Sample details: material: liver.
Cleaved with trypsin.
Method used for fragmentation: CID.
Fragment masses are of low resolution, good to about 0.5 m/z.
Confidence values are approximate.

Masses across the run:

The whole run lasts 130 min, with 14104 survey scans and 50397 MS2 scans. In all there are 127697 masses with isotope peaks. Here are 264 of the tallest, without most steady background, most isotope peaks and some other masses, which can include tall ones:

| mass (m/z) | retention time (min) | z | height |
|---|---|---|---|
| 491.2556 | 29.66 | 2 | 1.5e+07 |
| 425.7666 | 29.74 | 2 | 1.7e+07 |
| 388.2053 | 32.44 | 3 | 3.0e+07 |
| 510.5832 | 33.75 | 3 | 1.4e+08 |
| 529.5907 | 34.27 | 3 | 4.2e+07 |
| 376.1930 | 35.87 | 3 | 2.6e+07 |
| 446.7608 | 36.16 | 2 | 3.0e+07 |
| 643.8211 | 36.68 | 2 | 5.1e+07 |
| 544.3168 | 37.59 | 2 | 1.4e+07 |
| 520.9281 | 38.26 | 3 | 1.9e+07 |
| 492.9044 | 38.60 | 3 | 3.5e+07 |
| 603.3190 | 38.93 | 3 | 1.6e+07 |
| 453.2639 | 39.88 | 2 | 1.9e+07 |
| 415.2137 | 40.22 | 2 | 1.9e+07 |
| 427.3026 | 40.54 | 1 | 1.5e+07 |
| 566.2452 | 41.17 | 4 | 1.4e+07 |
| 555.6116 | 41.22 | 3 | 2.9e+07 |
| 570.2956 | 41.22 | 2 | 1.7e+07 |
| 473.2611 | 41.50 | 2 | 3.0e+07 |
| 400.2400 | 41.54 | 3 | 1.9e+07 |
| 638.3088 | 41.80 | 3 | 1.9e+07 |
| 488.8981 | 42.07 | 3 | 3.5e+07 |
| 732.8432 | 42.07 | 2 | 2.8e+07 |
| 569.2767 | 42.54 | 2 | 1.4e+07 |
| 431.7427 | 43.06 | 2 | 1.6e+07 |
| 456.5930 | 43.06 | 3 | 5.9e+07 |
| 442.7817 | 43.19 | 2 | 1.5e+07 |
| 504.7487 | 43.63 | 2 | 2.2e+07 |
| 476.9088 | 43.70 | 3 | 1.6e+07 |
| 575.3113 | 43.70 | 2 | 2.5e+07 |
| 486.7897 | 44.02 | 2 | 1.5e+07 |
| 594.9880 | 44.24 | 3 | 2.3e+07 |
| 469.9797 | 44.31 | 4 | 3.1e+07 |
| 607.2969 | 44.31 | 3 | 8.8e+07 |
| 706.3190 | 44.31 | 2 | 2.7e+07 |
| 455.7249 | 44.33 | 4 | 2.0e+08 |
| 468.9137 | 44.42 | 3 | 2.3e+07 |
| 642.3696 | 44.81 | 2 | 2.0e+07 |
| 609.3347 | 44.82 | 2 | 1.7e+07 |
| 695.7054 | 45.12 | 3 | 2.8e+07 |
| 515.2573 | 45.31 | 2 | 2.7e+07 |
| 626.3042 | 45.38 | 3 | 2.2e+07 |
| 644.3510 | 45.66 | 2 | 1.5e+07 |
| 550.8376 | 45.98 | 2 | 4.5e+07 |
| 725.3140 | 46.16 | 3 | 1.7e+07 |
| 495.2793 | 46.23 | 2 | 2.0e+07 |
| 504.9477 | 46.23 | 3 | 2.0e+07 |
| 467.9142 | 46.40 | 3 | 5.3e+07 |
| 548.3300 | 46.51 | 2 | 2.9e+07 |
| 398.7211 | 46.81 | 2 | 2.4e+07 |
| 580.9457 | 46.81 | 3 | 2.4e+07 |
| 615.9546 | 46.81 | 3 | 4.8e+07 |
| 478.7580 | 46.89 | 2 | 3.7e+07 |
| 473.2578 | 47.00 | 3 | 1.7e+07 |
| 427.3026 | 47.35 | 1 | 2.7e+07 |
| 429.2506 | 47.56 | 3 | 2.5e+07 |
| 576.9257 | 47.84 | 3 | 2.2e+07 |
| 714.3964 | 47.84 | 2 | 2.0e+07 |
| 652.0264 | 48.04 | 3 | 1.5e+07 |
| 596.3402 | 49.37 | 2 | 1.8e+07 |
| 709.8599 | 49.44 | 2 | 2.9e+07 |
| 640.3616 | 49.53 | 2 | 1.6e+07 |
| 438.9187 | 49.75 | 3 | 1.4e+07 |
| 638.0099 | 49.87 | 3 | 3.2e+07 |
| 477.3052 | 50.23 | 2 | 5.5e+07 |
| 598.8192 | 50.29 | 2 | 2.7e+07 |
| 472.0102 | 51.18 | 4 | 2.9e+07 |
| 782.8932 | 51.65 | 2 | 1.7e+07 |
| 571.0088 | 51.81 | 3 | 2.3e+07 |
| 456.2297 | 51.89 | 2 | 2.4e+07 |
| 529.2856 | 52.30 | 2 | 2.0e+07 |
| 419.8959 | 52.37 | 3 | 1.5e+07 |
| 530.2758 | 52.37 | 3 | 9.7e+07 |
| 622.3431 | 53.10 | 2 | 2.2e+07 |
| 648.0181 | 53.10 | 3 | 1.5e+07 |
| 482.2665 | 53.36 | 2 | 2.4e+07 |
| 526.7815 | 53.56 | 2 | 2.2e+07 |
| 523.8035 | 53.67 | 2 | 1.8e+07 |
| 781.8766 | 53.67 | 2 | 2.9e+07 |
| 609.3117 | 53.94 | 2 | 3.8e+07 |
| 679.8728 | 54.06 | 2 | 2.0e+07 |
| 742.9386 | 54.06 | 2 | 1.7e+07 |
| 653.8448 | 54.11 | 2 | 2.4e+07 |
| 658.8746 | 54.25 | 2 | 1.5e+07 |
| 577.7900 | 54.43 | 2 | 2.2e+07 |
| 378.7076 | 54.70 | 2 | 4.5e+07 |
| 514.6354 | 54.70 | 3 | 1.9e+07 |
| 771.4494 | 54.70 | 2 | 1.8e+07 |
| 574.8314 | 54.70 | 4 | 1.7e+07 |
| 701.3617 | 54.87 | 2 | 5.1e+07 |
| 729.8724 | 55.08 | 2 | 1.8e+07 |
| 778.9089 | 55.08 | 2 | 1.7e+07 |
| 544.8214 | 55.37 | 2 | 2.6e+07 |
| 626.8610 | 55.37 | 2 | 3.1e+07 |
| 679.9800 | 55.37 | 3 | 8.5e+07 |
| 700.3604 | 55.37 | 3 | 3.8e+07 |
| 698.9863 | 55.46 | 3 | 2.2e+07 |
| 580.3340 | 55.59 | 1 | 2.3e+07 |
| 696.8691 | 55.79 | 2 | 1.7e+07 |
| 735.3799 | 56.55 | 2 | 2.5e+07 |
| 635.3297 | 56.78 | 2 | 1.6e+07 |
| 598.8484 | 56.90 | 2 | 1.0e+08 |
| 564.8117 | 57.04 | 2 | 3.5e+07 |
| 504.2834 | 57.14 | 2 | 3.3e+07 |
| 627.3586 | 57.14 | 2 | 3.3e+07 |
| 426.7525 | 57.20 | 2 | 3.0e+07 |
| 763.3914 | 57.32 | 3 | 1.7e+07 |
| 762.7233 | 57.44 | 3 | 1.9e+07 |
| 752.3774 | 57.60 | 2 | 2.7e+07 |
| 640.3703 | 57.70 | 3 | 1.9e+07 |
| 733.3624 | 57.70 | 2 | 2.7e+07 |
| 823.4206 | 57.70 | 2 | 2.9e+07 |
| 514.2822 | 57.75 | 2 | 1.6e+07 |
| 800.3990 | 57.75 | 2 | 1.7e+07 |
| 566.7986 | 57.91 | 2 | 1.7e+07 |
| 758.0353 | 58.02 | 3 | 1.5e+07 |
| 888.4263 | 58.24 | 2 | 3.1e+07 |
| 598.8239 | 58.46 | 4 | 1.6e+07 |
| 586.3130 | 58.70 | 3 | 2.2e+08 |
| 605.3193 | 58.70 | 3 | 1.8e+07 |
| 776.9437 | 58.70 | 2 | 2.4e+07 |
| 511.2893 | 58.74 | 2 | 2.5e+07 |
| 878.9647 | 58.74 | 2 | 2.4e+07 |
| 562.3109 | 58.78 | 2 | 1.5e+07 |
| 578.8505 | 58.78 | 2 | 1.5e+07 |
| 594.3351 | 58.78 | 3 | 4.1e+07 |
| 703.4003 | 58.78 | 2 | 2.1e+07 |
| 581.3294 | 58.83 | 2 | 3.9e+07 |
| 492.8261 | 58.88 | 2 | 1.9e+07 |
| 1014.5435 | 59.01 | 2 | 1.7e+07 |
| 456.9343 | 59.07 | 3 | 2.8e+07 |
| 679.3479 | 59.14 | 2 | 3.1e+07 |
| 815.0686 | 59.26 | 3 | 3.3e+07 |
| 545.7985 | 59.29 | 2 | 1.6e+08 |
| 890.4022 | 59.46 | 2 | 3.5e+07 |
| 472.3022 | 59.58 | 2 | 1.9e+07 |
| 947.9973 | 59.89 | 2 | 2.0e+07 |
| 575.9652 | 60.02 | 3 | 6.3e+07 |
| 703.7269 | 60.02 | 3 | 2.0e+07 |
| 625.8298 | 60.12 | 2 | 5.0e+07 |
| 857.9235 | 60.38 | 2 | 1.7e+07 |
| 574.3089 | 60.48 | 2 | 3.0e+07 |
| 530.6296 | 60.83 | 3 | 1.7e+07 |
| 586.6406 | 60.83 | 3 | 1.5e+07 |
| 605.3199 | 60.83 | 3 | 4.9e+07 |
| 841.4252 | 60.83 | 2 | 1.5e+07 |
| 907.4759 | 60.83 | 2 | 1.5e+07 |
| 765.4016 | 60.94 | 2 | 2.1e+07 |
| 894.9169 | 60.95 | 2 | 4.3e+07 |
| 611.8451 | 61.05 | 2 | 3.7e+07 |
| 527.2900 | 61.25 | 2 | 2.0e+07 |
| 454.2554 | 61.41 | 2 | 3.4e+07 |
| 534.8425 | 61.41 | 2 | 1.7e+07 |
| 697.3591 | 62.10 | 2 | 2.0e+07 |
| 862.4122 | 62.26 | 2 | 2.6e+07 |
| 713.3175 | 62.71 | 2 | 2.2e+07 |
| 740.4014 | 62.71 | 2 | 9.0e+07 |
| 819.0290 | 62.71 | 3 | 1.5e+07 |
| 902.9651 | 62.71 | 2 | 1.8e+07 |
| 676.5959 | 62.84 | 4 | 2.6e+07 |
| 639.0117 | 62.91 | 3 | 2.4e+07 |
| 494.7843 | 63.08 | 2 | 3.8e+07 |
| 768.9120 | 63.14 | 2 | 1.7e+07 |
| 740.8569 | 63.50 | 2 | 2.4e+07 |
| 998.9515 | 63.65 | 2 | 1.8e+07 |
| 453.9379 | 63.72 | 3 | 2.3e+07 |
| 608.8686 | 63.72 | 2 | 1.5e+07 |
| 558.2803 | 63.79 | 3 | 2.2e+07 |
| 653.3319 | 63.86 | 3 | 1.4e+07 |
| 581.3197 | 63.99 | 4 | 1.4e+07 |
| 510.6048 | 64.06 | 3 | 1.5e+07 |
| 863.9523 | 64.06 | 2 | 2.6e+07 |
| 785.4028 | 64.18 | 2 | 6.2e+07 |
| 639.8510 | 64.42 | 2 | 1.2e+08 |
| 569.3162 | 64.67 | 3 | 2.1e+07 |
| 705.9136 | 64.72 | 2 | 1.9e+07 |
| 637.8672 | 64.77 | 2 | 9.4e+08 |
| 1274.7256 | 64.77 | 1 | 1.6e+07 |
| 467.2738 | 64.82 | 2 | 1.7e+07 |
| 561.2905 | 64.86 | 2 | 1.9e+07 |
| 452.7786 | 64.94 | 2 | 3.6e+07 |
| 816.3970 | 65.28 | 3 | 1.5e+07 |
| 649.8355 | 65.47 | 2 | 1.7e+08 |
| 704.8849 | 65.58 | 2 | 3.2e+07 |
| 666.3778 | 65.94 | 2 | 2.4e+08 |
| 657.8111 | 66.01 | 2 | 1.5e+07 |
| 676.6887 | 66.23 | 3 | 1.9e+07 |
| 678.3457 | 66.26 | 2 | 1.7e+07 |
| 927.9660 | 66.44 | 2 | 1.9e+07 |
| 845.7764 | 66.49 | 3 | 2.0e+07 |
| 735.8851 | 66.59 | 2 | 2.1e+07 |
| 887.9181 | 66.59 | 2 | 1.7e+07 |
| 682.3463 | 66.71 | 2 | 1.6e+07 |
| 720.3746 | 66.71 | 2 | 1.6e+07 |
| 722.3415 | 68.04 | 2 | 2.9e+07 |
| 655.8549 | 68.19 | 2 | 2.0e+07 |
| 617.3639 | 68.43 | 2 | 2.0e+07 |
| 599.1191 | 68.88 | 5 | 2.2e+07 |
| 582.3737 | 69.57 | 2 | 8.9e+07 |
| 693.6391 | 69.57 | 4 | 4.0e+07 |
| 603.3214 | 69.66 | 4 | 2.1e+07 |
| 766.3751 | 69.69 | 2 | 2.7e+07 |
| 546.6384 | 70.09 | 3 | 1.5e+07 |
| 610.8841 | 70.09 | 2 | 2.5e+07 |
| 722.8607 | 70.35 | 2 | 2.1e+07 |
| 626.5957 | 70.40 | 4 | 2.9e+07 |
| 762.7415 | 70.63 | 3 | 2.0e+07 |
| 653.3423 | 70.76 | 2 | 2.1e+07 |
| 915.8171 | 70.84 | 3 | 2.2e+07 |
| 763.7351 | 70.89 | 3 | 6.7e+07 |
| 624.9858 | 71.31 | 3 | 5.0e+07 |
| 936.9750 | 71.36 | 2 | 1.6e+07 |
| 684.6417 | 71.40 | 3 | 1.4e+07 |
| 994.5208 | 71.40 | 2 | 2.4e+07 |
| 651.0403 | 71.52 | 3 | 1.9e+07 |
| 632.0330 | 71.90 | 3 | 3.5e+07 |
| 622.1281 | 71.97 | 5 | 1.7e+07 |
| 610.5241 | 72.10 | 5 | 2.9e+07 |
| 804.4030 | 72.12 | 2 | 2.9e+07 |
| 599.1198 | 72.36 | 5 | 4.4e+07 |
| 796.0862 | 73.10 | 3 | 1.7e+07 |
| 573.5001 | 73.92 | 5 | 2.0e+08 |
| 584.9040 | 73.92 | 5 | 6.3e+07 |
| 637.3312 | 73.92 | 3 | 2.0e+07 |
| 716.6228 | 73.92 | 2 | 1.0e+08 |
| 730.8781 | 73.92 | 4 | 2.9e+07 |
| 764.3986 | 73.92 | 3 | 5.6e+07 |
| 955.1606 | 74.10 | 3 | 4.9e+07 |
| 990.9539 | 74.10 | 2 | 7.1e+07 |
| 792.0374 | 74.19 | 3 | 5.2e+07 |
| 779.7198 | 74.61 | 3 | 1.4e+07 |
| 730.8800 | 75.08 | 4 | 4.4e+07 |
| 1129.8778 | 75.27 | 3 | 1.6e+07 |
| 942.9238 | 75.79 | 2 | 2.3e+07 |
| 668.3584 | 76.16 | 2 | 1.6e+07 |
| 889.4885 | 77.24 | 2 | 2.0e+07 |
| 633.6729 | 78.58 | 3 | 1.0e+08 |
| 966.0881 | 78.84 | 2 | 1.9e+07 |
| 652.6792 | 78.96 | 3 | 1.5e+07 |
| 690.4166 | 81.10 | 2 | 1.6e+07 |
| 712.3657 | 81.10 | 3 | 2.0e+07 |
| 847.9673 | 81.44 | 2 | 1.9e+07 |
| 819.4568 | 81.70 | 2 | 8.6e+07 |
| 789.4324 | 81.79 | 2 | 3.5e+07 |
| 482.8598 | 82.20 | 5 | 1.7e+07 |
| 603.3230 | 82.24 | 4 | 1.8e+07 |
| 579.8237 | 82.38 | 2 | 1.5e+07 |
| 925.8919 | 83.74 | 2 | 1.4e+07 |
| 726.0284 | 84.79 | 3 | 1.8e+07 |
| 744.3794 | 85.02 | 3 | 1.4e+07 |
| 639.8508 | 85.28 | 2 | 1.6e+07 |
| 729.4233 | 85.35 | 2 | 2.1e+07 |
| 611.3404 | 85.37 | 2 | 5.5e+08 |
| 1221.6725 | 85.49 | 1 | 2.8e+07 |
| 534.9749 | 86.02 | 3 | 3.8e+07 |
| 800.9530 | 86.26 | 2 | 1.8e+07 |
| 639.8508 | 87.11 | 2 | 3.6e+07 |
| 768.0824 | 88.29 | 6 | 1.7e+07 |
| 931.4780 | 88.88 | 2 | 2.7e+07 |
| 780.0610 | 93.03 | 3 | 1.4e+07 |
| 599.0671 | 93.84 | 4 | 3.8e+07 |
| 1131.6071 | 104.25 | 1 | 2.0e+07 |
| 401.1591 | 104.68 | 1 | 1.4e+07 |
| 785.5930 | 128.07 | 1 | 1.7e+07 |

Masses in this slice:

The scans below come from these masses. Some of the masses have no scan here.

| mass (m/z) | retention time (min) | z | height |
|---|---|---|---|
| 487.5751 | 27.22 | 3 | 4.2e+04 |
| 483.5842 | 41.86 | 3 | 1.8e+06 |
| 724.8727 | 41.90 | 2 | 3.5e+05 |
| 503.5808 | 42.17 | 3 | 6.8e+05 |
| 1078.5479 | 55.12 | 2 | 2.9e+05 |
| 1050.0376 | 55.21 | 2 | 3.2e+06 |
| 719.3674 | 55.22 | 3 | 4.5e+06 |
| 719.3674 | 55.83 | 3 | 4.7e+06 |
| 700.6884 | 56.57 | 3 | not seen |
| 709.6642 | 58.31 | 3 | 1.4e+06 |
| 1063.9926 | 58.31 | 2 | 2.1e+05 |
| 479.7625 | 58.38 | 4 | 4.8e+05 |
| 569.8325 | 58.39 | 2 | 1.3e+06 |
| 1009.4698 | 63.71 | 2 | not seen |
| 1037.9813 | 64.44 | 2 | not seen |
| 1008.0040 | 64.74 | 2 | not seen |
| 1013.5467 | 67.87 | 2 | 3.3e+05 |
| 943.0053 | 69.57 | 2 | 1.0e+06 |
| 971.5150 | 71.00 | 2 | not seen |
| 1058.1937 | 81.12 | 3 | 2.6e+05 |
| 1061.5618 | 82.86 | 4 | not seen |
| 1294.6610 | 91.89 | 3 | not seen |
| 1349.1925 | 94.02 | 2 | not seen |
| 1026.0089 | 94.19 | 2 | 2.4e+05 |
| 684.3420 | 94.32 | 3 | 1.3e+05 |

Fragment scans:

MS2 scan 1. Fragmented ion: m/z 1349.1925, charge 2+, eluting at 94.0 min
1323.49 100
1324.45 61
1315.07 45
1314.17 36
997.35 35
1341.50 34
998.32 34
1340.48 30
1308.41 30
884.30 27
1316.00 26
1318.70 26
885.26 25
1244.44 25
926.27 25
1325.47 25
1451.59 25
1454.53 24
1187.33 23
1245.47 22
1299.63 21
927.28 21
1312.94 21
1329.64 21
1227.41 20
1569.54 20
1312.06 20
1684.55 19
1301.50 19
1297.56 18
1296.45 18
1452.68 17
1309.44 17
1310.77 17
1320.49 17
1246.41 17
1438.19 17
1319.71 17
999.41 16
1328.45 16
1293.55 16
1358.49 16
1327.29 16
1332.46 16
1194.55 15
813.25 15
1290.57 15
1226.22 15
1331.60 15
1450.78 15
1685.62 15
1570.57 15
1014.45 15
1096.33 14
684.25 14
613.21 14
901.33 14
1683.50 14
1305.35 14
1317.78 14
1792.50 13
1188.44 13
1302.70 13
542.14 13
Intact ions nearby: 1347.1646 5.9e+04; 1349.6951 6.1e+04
Possible peptides:
#1 (cam)-QFLLAAEAIDDIPFGITSNSGVFSK - 35%
#2 another sequence or form - 65%
Labelled peaks: 542.14: b4-NH3, 613.21: b5-NH3, 684.25: b6-NH3, 813.25: b7-NH3, 884.30: b8-NH3, 901.33: b8, 926.27: y9, 997.35: b9-NH3, 1014.45: b9, 1096.33: y11, 1227.41: b11-NH3, 1244.44: b11, 1245.47: b11 isotope, 1323.49: y13-NH3, 1324.45: y13-NH3 isotope, 1454.53: b13, 1683.50: y16

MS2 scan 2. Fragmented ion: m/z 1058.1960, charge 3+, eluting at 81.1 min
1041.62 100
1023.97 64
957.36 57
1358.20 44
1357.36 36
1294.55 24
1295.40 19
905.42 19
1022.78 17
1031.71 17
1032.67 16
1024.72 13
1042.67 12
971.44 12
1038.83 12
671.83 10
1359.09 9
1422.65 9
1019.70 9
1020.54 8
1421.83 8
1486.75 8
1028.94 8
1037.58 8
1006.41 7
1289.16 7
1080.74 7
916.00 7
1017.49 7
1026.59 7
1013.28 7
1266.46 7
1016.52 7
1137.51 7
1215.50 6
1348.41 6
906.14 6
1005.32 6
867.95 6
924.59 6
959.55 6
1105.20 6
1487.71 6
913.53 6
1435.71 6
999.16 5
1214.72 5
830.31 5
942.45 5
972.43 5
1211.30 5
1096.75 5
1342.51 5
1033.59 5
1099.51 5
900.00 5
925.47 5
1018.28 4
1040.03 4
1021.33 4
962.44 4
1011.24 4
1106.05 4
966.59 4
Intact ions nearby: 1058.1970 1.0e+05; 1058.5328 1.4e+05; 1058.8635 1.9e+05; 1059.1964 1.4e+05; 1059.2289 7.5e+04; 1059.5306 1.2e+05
Possible peptides:
#1 (cam)-GSEEPPVFLEIHYMGSPNATEAPLVFVGK - 30%
#2 another sequence or form - 70%
Labelled peaks: 671.83: y13++ or y19-H2O+++, 905.42: y25+++, 916.00: b16++, 1080.74: y20++, 1357.36: y25++, 1421.83: y26++, 1435.71: b26++, 1486.75: y15, 1487.71: y15 isotope

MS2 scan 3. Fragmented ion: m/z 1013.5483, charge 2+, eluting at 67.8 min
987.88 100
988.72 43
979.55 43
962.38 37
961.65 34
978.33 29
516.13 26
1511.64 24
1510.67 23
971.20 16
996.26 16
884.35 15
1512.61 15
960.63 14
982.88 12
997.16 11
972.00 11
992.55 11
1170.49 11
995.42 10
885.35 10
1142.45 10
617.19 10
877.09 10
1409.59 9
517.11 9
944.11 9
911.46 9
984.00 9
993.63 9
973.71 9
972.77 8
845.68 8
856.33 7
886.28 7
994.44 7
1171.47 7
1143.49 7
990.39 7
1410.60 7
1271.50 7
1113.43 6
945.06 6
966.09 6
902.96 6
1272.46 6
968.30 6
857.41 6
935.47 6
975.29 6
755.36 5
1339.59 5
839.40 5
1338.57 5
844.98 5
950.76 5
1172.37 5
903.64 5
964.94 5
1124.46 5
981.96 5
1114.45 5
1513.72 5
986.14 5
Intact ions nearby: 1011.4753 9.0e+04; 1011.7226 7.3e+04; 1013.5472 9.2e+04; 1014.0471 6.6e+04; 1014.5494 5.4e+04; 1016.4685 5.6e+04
Possible peptides:
#1 VVDSLQLTGTKPVATPVDW - 99%
Labelled peaks: 516.13: y4, 517.11: y4 isotope, 617.19: y5, 755.36: b7, 839.40: b8-NH3, 856.33: b8, 884.35: y8, 885.35: y8 isotope, 911.46: b18++, 995.42: y9-NH3, 1113.43: y10, 1114.45: y10 isotope, 1124.46: b11-H2O, 1142.45: b11, 1143.49: b11 isotope, 1170.49: y11, 1171.47: y11 isotope, 1271.50: y12, 1272.46: y12 isotope, 1338.57: b13, 1339.59: b13 isotope, 1409.59: b14, 1410.60: b14 isotope, 1510.67: b15, 1511.64: b15 isotope

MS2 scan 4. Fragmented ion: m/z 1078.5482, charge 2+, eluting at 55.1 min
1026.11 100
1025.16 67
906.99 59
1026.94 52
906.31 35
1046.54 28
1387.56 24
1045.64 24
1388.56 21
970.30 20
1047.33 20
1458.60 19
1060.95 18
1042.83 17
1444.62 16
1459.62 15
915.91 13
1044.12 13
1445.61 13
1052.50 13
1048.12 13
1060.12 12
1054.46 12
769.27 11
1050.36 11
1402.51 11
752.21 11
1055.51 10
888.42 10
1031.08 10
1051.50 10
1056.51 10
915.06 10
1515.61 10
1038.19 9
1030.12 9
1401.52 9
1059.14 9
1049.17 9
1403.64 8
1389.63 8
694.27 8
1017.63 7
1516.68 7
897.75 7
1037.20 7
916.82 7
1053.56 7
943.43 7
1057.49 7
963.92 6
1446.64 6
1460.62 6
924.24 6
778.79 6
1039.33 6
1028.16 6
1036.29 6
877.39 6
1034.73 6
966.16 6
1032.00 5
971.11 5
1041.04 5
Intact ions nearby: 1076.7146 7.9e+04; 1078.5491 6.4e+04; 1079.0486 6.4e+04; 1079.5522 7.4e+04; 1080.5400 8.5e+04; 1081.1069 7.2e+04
Possible peptides: no confident match

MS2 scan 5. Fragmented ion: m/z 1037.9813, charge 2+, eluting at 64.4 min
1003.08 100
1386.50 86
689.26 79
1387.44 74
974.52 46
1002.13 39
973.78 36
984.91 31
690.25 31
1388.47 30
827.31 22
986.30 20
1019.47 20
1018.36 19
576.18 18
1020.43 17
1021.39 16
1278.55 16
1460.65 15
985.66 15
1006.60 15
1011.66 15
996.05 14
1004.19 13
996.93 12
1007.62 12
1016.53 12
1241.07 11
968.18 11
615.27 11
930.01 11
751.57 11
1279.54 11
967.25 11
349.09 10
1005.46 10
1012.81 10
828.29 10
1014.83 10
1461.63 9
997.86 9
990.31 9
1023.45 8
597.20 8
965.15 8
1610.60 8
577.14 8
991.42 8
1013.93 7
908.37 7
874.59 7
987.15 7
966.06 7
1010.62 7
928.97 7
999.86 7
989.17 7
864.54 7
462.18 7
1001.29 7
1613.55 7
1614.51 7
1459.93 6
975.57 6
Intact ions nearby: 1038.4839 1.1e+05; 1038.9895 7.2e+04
Possible peptides:
#1 (cam)-YQLNLPSYPDTEC(cam)VYR - 40%
#2 another sequence or form - 60%
Labelled peaks: 349.09: b2, 462.18: b3, 576.18: b4, 577.14: b4 isotope, 597.20: y4, 689.26: b5, 690.25: b5 isotope, 827.31: y6, 828.29: y6 isotope, 1018.36: b8-H2O, 1019.47: b8-NH3, 1386.50: y11, 1387.44: y11 isotope, 1460.65: b12-H2O, 1610.60: a13, 1613.55: y13, 1614.51: y13 isotope

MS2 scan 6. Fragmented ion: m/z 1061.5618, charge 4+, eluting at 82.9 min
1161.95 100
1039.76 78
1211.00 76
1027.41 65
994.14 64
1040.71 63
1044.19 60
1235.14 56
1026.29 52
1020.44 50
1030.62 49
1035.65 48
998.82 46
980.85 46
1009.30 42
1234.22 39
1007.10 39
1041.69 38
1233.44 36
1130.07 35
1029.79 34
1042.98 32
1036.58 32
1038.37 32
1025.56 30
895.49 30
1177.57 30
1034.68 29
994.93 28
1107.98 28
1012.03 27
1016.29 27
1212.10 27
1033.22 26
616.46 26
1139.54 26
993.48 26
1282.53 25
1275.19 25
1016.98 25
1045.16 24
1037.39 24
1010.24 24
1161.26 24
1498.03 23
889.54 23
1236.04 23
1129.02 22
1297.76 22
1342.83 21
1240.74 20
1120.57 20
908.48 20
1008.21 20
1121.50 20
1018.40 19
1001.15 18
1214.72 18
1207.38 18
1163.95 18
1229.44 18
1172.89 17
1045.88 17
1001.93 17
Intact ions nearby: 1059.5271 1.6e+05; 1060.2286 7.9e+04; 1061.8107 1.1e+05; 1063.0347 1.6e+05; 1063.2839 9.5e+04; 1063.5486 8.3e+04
Possible peptides:
#1 AFIAHGGTNGIYEAIYHGIPIVGIPLFGDQPDNINHIVAK as its M+1 isotope - 75%
#2 another sequence or form - 25%
Labelled peaks: 889.54: y16++, 1033.22: b20-H2O++, 1120.57: y10, 1129.02: y21++, 1233.44: b24++, 1235.14: y35+++, 1498.03: b29++

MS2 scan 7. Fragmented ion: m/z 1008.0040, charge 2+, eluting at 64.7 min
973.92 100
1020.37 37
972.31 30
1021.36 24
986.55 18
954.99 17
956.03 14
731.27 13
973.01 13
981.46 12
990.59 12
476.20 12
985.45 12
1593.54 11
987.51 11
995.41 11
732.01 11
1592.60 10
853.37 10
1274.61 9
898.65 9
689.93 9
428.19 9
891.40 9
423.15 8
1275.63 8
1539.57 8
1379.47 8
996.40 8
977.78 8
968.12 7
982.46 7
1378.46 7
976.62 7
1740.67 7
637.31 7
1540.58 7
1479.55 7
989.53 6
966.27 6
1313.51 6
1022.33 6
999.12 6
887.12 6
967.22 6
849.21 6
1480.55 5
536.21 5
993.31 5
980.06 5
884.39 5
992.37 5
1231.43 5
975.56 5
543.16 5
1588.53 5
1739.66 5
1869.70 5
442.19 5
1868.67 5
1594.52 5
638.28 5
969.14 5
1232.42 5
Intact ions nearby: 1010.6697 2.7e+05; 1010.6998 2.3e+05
Possible peptides:
#1 (cam)-YVRPGGGFEPNFTLFEK - 60%
#2 another sequence or form - 40%
Labelled peaks: 423.15: y3, 476.20: b3, 536.21: y4, 637.31: y5, 689.93: b12++, 731.27: b13-H2O++, 891.40: b8, 992.37: a9, 995.41: y8, 996.40: y8 isotope, 999.12: precursor-H2O++, 1020.37: b9, 1021.36: b9 isotope, 1231.43: b11, 1232.42: b11 isotope, 1378.46: b12, 1379.47: b12 isotope, 1479.55: b13, 1480.55: b13 isotope, 1539.57: y14, 1540.58: y14 isotope, 1592.60: b14, 1593.54: b14 isotope, 1739.66: b15

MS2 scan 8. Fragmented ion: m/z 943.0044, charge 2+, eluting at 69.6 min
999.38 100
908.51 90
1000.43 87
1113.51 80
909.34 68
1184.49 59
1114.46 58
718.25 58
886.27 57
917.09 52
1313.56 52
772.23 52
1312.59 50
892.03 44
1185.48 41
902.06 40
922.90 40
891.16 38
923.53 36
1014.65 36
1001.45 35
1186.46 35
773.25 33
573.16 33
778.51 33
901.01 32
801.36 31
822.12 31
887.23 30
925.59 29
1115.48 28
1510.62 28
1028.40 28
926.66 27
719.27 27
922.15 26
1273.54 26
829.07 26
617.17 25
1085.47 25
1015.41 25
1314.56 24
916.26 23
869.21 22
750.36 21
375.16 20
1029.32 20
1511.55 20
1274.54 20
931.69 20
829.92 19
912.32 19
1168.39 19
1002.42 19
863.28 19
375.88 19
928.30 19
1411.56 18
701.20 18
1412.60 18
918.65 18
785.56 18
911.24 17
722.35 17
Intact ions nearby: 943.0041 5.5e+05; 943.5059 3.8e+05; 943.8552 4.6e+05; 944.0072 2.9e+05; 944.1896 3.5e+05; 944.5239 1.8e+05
Possible peptides:
#1 DISSAVQANPALTELSLR - 99%
Labelled peaks: 375.16: y3, 573.16: b6, 617.17: y5, 701.20: b7, 718.25: y6, 719.27: y6 isotope, 772.23: b8, 773.25: b8 isotope, 785.56: y15++, 829.07: y16++, 869.21: b9-NH3, 886.27: b9, 887.23: b9 isotope, 999.38: y9, 1113.51: y10, 1114.46: y10 isotope, 1184.49: y11, 1185.48: y11 isotope, 1312.59: y12, 1411.56: y13, 1412.60: y13 isotope, 1510.62: b15, 1511.55: b15 isotope

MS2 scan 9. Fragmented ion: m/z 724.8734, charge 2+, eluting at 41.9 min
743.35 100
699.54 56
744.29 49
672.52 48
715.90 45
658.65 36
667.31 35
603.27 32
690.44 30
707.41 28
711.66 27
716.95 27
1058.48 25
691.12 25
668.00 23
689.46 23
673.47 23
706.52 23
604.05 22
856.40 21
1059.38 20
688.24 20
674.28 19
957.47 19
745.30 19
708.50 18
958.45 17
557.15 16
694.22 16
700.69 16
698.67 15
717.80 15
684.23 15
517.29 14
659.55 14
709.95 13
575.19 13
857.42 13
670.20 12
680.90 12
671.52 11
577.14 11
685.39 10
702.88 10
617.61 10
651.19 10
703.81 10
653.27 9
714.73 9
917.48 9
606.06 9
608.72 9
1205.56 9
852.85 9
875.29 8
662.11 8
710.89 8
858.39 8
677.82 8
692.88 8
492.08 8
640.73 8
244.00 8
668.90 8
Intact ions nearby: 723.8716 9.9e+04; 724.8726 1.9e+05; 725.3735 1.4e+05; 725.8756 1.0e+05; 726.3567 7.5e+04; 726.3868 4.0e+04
Possible peptides:
#1 DQFTTLPEVKDR - 99%
Labelled peaks: 244.00: b2, 492.08: b4, 517.29: y4, 575.19: b5-H2O, 603.27: y10++, 667.31: y11++, 688.24: b6-H2O, 715.90: precursor-H2O++, 743.35: y6, 744.29: y6 isotope, 856.40: y7, 857.42: y7 isotope, 957.47: y8, 1058.48: y9, 1059.38: y9 isotope, 1205.56: y10

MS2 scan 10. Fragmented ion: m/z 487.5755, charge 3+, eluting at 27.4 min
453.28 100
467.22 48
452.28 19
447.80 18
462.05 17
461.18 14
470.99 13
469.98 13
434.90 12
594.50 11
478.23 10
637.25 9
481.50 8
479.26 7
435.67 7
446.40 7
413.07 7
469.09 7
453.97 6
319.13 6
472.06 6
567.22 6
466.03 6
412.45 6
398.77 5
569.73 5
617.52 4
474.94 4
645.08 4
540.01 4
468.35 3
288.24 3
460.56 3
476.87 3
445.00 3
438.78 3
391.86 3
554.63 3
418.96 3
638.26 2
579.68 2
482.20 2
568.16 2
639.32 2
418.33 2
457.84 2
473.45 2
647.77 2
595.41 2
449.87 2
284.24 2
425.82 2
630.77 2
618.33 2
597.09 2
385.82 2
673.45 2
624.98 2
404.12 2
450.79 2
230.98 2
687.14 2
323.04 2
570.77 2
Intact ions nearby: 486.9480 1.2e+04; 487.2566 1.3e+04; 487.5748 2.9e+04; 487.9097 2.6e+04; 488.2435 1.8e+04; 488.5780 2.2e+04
Possible peptides:
#1 (cam)-KHPFPC(cam)PTTYR - 35%
#2 K(cam)HPFPC(cam)PTTYR - 15%
#3 KH(cam)PFPC(cam)PTTYR - 10%
#4 another sequence or form - 40%
The doubt is over which residue is modified.
Labelled peaks (top candidate): 447.80: y7++, 452.28: b7-H2O++, 461.18: b7++, 567.22: b4, 568.16: b4 isotope, 637.25: y5

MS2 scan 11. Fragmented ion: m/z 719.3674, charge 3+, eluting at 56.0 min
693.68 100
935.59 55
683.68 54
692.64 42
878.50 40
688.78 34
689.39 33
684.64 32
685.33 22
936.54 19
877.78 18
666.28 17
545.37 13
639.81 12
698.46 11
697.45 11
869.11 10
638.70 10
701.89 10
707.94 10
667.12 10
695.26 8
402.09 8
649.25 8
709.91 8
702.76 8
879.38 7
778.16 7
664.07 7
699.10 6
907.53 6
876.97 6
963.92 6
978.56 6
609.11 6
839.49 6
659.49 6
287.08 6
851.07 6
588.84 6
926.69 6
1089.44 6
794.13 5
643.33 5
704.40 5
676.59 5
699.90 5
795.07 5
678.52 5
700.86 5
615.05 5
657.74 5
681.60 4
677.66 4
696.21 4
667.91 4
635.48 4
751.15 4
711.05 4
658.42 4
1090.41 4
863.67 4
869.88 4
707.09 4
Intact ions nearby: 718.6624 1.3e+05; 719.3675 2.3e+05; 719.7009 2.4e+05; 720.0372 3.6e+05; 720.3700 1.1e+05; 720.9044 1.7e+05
Possible peptides:
#1 (cam)-TQDPAKAPNSPDVLEIEFK - 35%
#2 another sequence or form - 65%
Labelled peaks: 287.08: b2, 402.09: b3, 545.37: y9++, 588.84: y10++, 698.46: b6, 794.13: y14++, 869.11: y16-H2O++, 877.78: y7, 935.59: y17++

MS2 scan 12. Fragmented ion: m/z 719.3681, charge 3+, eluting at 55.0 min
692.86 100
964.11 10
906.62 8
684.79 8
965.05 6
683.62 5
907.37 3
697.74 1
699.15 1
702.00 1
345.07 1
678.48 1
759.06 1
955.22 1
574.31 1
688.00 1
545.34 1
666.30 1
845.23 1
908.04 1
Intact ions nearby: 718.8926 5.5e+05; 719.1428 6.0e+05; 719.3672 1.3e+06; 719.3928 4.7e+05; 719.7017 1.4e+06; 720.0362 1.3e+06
Possible peptides: no reliable match

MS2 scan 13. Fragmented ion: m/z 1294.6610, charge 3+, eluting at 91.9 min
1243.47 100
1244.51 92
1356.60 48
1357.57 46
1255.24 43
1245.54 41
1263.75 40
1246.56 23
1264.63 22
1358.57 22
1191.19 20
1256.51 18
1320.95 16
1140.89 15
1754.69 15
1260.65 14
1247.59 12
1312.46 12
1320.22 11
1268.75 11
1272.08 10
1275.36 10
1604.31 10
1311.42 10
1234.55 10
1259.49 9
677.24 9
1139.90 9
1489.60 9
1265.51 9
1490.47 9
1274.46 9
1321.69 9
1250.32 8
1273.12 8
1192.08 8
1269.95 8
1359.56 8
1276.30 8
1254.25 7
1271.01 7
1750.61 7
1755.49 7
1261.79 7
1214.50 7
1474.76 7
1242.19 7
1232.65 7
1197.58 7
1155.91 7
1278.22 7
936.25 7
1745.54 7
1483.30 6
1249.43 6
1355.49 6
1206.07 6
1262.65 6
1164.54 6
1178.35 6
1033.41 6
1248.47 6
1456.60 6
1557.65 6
Possible peptides:
#1 DSEDVYNLKNPTLFIFAENDTVIPLEQVSTLTQK - 90%
Labelled peaks: 677.24: y6, 936.25: b8, 1033.41: y9, 1178.35: b10, 1243.47: y11, 1244.51: y11 isotope, 1256.51: y33+++, 1263.75: b22++, 1275.36: b11, 1276.30: b11 isotope, 1320.22: b23++, 1356.60: y12, 1357.57: y12 isotope, 1489.60: b13 or b26++

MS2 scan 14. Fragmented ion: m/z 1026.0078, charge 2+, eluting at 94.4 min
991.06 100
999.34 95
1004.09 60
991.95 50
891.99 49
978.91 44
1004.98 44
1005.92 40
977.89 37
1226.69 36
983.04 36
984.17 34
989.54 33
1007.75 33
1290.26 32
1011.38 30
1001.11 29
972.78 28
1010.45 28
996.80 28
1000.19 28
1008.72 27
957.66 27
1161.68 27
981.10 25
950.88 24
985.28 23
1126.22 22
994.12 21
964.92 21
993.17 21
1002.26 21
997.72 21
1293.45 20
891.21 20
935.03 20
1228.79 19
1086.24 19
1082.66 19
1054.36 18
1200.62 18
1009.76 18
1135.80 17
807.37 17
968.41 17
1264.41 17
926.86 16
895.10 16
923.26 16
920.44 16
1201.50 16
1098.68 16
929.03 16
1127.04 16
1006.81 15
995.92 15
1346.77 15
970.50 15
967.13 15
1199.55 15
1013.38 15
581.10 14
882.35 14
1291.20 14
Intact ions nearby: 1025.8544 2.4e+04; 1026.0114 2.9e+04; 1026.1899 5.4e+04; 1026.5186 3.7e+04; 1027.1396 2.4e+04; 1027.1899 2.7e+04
Possible peptides: no reliable match

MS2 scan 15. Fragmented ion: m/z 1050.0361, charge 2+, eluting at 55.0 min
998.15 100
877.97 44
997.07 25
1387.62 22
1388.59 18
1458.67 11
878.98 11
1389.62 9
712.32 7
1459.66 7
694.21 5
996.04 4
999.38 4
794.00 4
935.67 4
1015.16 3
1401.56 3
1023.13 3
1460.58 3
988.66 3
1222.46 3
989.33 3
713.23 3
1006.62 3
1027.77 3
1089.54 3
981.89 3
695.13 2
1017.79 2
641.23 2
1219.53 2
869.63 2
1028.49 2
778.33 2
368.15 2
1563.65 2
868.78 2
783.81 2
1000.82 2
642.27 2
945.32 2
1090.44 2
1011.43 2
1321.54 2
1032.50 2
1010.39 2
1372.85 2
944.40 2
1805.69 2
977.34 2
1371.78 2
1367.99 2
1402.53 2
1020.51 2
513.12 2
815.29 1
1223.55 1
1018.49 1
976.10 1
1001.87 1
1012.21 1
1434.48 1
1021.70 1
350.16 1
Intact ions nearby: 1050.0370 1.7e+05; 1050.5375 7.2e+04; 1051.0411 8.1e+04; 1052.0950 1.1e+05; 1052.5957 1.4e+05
Possible peptides:
#1 TQDPAKAPNSPDVLEIEFK - 99%
Labelled peaks: 513.12: b5, 641.23: b6, 712.32: b7, 713.23: b7 isotope, 778.33: y6, 794.00: y14++, 877.97: y16++, 935.67: y17++, 1010.39: b10, 1222.46: b12, 1223.55: b12 isotope, 1321.54: b13, 1387.62: y12, 1388.59: y12 isotope, 1458.67: y13, 1459.66: y13 isotope

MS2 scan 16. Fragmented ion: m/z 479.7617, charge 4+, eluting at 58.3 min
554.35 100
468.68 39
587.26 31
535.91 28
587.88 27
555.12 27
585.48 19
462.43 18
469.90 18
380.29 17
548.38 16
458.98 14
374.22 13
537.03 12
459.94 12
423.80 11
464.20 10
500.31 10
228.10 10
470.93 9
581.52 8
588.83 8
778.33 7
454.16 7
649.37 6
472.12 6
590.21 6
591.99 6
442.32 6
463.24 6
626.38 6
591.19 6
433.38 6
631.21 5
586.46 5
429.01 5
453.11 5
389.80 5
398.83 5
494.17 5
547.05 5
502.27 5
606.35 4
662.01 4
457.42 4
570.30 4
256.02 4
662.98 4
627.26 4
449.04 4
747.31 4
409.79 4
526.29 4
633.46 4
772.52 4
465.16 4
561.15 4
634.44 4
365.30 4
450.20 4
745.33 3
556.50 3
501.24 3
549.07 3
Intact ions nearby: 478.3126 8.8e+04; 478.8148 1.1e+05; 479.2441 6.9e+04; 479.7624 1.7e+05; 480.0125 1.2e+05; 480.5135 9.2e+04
Possible peptides:
#1 (cam)-VVYRPEHISFEELLK - 45%
#2 VVYRPEH(cam)ISFEELLK - 20%
#3 VVYRPE(cam)HISFEELLK - 5%
#4 another sequence or form - 30%
The doubt is over which residue is modified.
Labelled peaks (top candidate): 228.10: a2, 256.02: b2, 380.29: b9+++, 500.31: y12+++, 502.27: y4, 554.35: y13+++, 587.26: y14+++

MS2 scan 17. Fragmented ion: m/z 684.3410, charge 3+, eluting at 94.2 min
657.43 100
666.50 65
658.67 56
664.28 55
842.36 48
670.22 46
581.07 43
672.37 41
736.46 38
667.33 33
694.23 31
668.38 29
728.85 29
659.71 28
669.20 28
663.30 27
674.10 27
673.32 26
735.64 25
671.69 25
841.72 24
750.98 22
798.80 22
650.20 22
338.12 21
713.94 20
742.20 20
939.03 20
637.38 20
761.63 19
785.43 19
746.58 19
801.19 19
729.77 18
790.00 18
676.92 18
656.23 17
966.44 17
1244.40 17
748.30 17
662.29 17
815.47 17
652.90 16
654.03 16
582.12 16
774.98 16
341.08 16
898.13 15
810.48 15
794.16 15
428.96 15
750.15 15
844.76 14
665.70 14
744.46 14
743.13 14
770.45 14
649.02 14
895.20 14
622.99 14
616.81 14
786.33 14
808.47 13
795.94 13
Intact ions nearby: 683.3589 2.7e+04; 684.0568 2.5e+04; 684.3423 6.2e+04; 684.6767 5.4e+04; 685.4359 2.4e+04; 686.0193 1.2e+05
Possible peptides:
#1 (cam)-VTYVDFLAYDILDQYR - 35%
#2 another sequence or form - 65%
Labelled peaks: 338.12: y2, 581.07: y4, 582.12: y4 isotope, 622.99: b10++, 670.22: b11-H2O++, 694.23: y5, 895.20: b7, 939.03: b15++ or y15-H2O++, 966.44: b8, 1244.40: b10

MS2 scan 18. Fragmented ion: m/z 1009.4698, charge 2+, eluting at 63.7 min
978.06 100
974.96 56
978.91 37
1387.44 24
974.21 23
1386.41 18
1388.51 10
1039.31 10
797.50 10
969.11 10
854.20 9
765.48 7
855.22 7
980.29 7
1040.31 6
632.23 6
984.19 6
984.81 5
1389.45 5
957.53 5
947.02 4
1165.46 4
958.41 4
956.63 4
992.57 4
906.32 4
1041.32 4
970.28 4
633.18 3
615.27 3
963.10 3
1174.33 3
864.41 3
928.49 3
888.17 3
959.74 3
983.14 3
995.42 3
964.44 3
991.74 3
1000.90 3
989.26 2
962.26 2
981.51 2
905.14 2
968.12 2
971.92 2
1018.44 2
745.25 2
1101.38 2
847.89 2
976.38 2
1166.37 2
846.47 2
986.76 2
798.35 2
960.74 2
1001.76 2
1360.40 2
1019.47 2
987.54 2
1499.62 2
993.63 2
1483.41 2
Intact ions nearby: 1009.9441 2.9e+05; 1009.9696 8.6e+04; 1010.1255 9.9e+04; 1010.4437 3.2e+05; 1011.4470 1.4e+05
Possible peptides:
#1 YQLNLPSYPDTEC(cam)VYR - 90%
Labelled peaks: 615.27: b5-NH3, 632.23: b5, 633.18: b5 isotope, 962.26: b8-NH3, 1039.31: y8, 1040.31: y8 isotope, 1386.41: y11, 1499.62: y12

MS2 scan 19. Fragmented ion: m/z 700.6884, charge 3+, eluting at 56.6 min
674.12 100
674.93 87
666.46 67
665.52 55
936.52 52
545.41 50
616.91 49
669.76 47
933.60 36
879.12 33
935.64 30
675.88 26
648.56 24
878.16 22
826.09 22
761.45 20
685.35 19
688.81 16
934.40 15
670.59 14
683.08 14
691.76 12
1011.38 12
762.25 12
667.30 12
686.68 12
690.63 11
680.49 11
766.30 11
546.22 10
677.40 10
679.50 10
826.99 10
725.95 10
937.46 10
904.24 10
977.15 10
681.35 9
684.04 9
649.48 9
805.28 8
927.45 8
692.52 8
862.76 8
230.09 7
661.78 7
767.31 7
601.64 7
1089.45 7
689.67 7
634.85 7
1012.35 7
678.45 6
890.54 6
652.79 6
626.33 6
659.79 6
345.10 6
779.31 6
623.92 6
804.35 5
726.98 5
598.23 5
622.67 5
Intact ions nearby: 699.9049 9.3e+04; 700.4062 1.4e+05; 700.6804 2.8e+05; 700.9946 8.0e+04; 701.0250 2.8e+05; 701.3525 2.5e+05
Possible peptides:
#1 TQDPAKAPN(deam)SPDVLEIEFK - 25%
#2 another sequence or form - 75%
Labelled peaks: 230.09: b2, 345.10: b3, 545.41: y9++, 652.79: b13-H2O++, 661.78: b13++, 665.52: y5, 761.45: y6-NH3, 904.24: b17++, 1011.38: b10, 1012.35: b10 isotope, 1089.45: y9

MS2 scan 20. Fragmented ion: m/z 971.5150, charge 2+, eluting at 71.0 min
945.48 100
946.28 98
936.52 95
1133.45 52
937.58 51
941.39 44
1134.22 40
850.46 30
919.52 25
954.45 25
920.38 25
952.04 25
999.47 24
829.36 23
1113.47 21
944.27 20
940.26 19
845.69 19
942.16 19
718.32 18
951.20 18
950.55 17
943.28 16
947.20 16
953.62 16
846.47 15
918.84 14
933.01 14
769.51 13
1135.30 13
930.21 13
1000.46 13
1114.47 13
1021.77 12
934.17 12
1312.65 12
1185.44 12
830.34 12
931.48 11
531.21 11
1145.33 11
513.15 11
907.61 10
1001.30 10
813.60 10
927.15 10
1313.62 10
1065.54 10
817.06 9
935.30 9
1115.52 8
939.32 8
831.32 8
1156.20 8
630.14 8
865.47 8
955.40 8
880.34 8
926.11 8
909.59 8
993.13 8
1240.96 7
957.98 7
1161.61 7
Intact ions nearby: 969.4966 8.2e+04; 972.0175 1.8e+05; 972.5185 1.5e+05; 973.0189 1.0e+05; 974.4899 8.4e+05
Possible peptides:
#1 (cam)-DISSAVQANPALTELSLR - 35%
#2 another sequence or form - 65%
Labelled peaks: 513.15: b5-H2O, 531.21: b5, 630.14: b6, 718.32: y6, 829.36: b8, 830.34: b8 isotope, 999.47: y9, 1000.46: y9 isotope, 1113.47: y10, 1114.47: y10 isotope, 1312.65: y12, 1313.62: y12 isotope

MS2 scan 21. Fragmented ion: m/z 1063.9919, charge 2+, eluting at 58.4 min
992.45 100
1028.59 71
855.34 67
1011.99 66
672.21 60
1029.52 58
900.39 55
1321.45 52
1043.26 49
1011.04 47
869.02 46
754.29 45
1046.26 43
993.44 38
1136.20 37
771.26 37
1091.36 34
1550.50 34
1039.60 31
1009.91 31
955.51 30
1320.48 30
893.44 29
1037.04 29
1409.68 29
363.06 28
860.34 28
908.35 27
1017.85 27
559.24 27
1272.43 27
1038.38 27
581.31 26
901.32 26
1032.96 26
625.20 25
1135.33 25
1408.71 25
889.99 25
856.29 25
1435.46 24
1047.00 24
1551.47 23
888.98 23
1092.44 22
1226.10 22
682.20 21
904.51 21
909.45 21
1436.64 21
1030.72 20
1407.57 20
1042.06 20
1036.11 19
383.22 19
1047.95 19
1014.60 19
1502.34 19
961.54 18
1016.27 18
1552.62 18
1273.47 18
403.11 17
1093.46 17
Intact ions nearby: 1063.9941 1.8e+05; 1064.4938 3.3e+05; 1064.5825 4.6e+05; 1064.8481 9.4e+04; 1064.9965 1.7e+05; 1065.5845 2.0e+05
Possible peptides:
#1 (cam)-FWSVDDTQVHTEYSSLR - 90%
Labelled peaks: 363.06: a2, 559.24: b4-H2O, 625.20: y5, 754.29: y6, 855.34: y7, 856.29: y7 isotope, 869.02: y15++, 908.35: b7, 992.45: y8, 993.44: y8 isotope, 1091.36: y9, 1092.44: y9 isotope, 1135.33: b9, 1272.43: b10, 1273.47: b10 isotope, 1320.48: y11, 1435.46: y12, 1436.64: y12 isotope, 1550.50: y13, 1551.47: y13 isotope

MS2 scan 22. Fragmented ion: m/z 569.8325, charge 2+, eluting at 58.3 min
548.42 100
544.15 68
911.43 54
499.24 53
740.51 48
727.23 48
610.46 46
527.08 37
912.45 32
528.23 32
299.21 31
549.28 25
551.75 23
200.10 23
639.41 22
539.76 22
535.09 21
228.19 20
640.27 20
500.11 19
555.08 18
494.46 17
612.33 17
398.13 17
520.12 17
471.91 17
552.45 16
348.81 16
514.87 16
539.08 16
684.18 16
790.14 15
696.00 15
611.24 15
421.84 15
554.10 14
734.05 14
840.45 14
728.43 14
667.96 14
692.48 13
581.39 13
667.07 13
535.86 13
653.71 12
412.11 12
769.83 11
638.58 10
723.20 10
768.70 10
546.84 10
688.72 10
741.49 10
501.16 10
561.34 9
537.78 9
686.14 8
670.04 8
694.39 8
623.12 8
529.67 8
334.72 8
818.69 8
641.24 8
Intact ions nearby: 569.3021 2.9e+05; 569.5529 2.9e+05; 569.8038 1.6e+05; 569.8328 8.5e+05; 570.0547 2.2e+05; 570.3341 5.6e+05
Possible peptides:
#1 (cam)-AVAIDLPGLGR - 65%
#2 another sequence or form - 35%
Labelled peaks: 200.10: a2, 228.19: b2, 299.21: b3, 412.11: b4, 499.24: y5, 500.11: y5 isotope, 527.08: b5, 612.33: y6, 727.23: y7, 840.45: y8, 911.43: y9, 912.45: y9 isotope

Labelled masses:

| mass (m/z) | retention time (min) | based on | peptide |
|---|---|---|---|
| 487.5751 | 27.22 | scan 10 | (cam)-KHPFPC(cam)PTTYR (only a guess) |
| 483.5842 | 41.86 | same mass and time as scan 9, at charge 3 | DQFTTLPEVKDR |
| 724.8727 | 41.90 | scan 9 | DQFTTLPEVKDR |
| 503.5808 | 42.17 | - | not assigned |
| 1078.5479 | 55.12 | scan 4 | not assigned |
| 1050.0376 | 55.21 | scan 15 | TQDPAKAPNSPDVLEIEFK |
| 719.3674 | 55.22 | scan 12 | not assigned |
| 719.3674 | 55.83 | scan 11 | (cam)-TQDPAKAPNSPDVLEIEFK (only a guess) |
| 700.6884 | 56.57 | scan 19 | TQDPAKAPN(deam)SPDVLEIEFK (only a guess) |
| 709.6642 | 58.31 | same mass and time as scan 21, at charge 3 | (cam)-FWSVDDTQVHTEYSSLR |
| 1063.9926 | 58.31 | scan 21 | (cam)-FWSVDDTQVHTEYSSLR |
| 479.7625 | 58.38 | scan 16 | (cam)-VVYRPEHISFEELLK (only a guess) |
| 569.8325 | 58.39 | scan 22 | (cam)-AVAIDLPGLGR (uncertain) |
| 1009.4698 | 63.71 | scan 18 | YQLNLPSYPDTEC(cam)VYR |
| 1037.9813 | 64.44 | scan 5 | (cam)-YQLNLPSYPDTEC(cam)VYR (only a guess) |
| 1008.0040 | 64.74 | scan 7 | (cam)-YVRPGGGFEPNFTLFEK (uncertain) |
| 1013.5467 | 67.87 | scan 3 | VVDSLQLTGTKPVATPVDW |
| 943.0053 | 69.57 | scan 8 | DISSAVQANPALTELSLR |
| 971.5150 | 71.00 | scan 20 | (cam)-DISSAVQANPALTELSLR (only a guess) |
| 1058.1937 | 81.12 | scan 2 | (cam)-GSEEPPVFLEIHYMGSPNATEAPLVFVGK (only a guess) |
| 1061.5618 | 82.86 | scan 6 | AFIAHGGTNGIYEAIYHGIPIVGIPLFGDQPDNINHIVAK as its M+1 isotope (uncertain) |
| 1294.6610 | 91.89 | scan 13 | DSEDVYNLKNPTLFIFAENDTVIPLEQVSTLTQK |
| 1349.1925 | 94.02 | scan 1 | (cam)-QFLLAAEAIDDIPFGITSNSGVFSK (only a guess) |
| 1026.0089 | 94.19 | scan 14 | not assigned |
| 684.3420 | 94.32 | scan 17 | (cam)-VTYVDFLAYDILDQYR (only a guess) |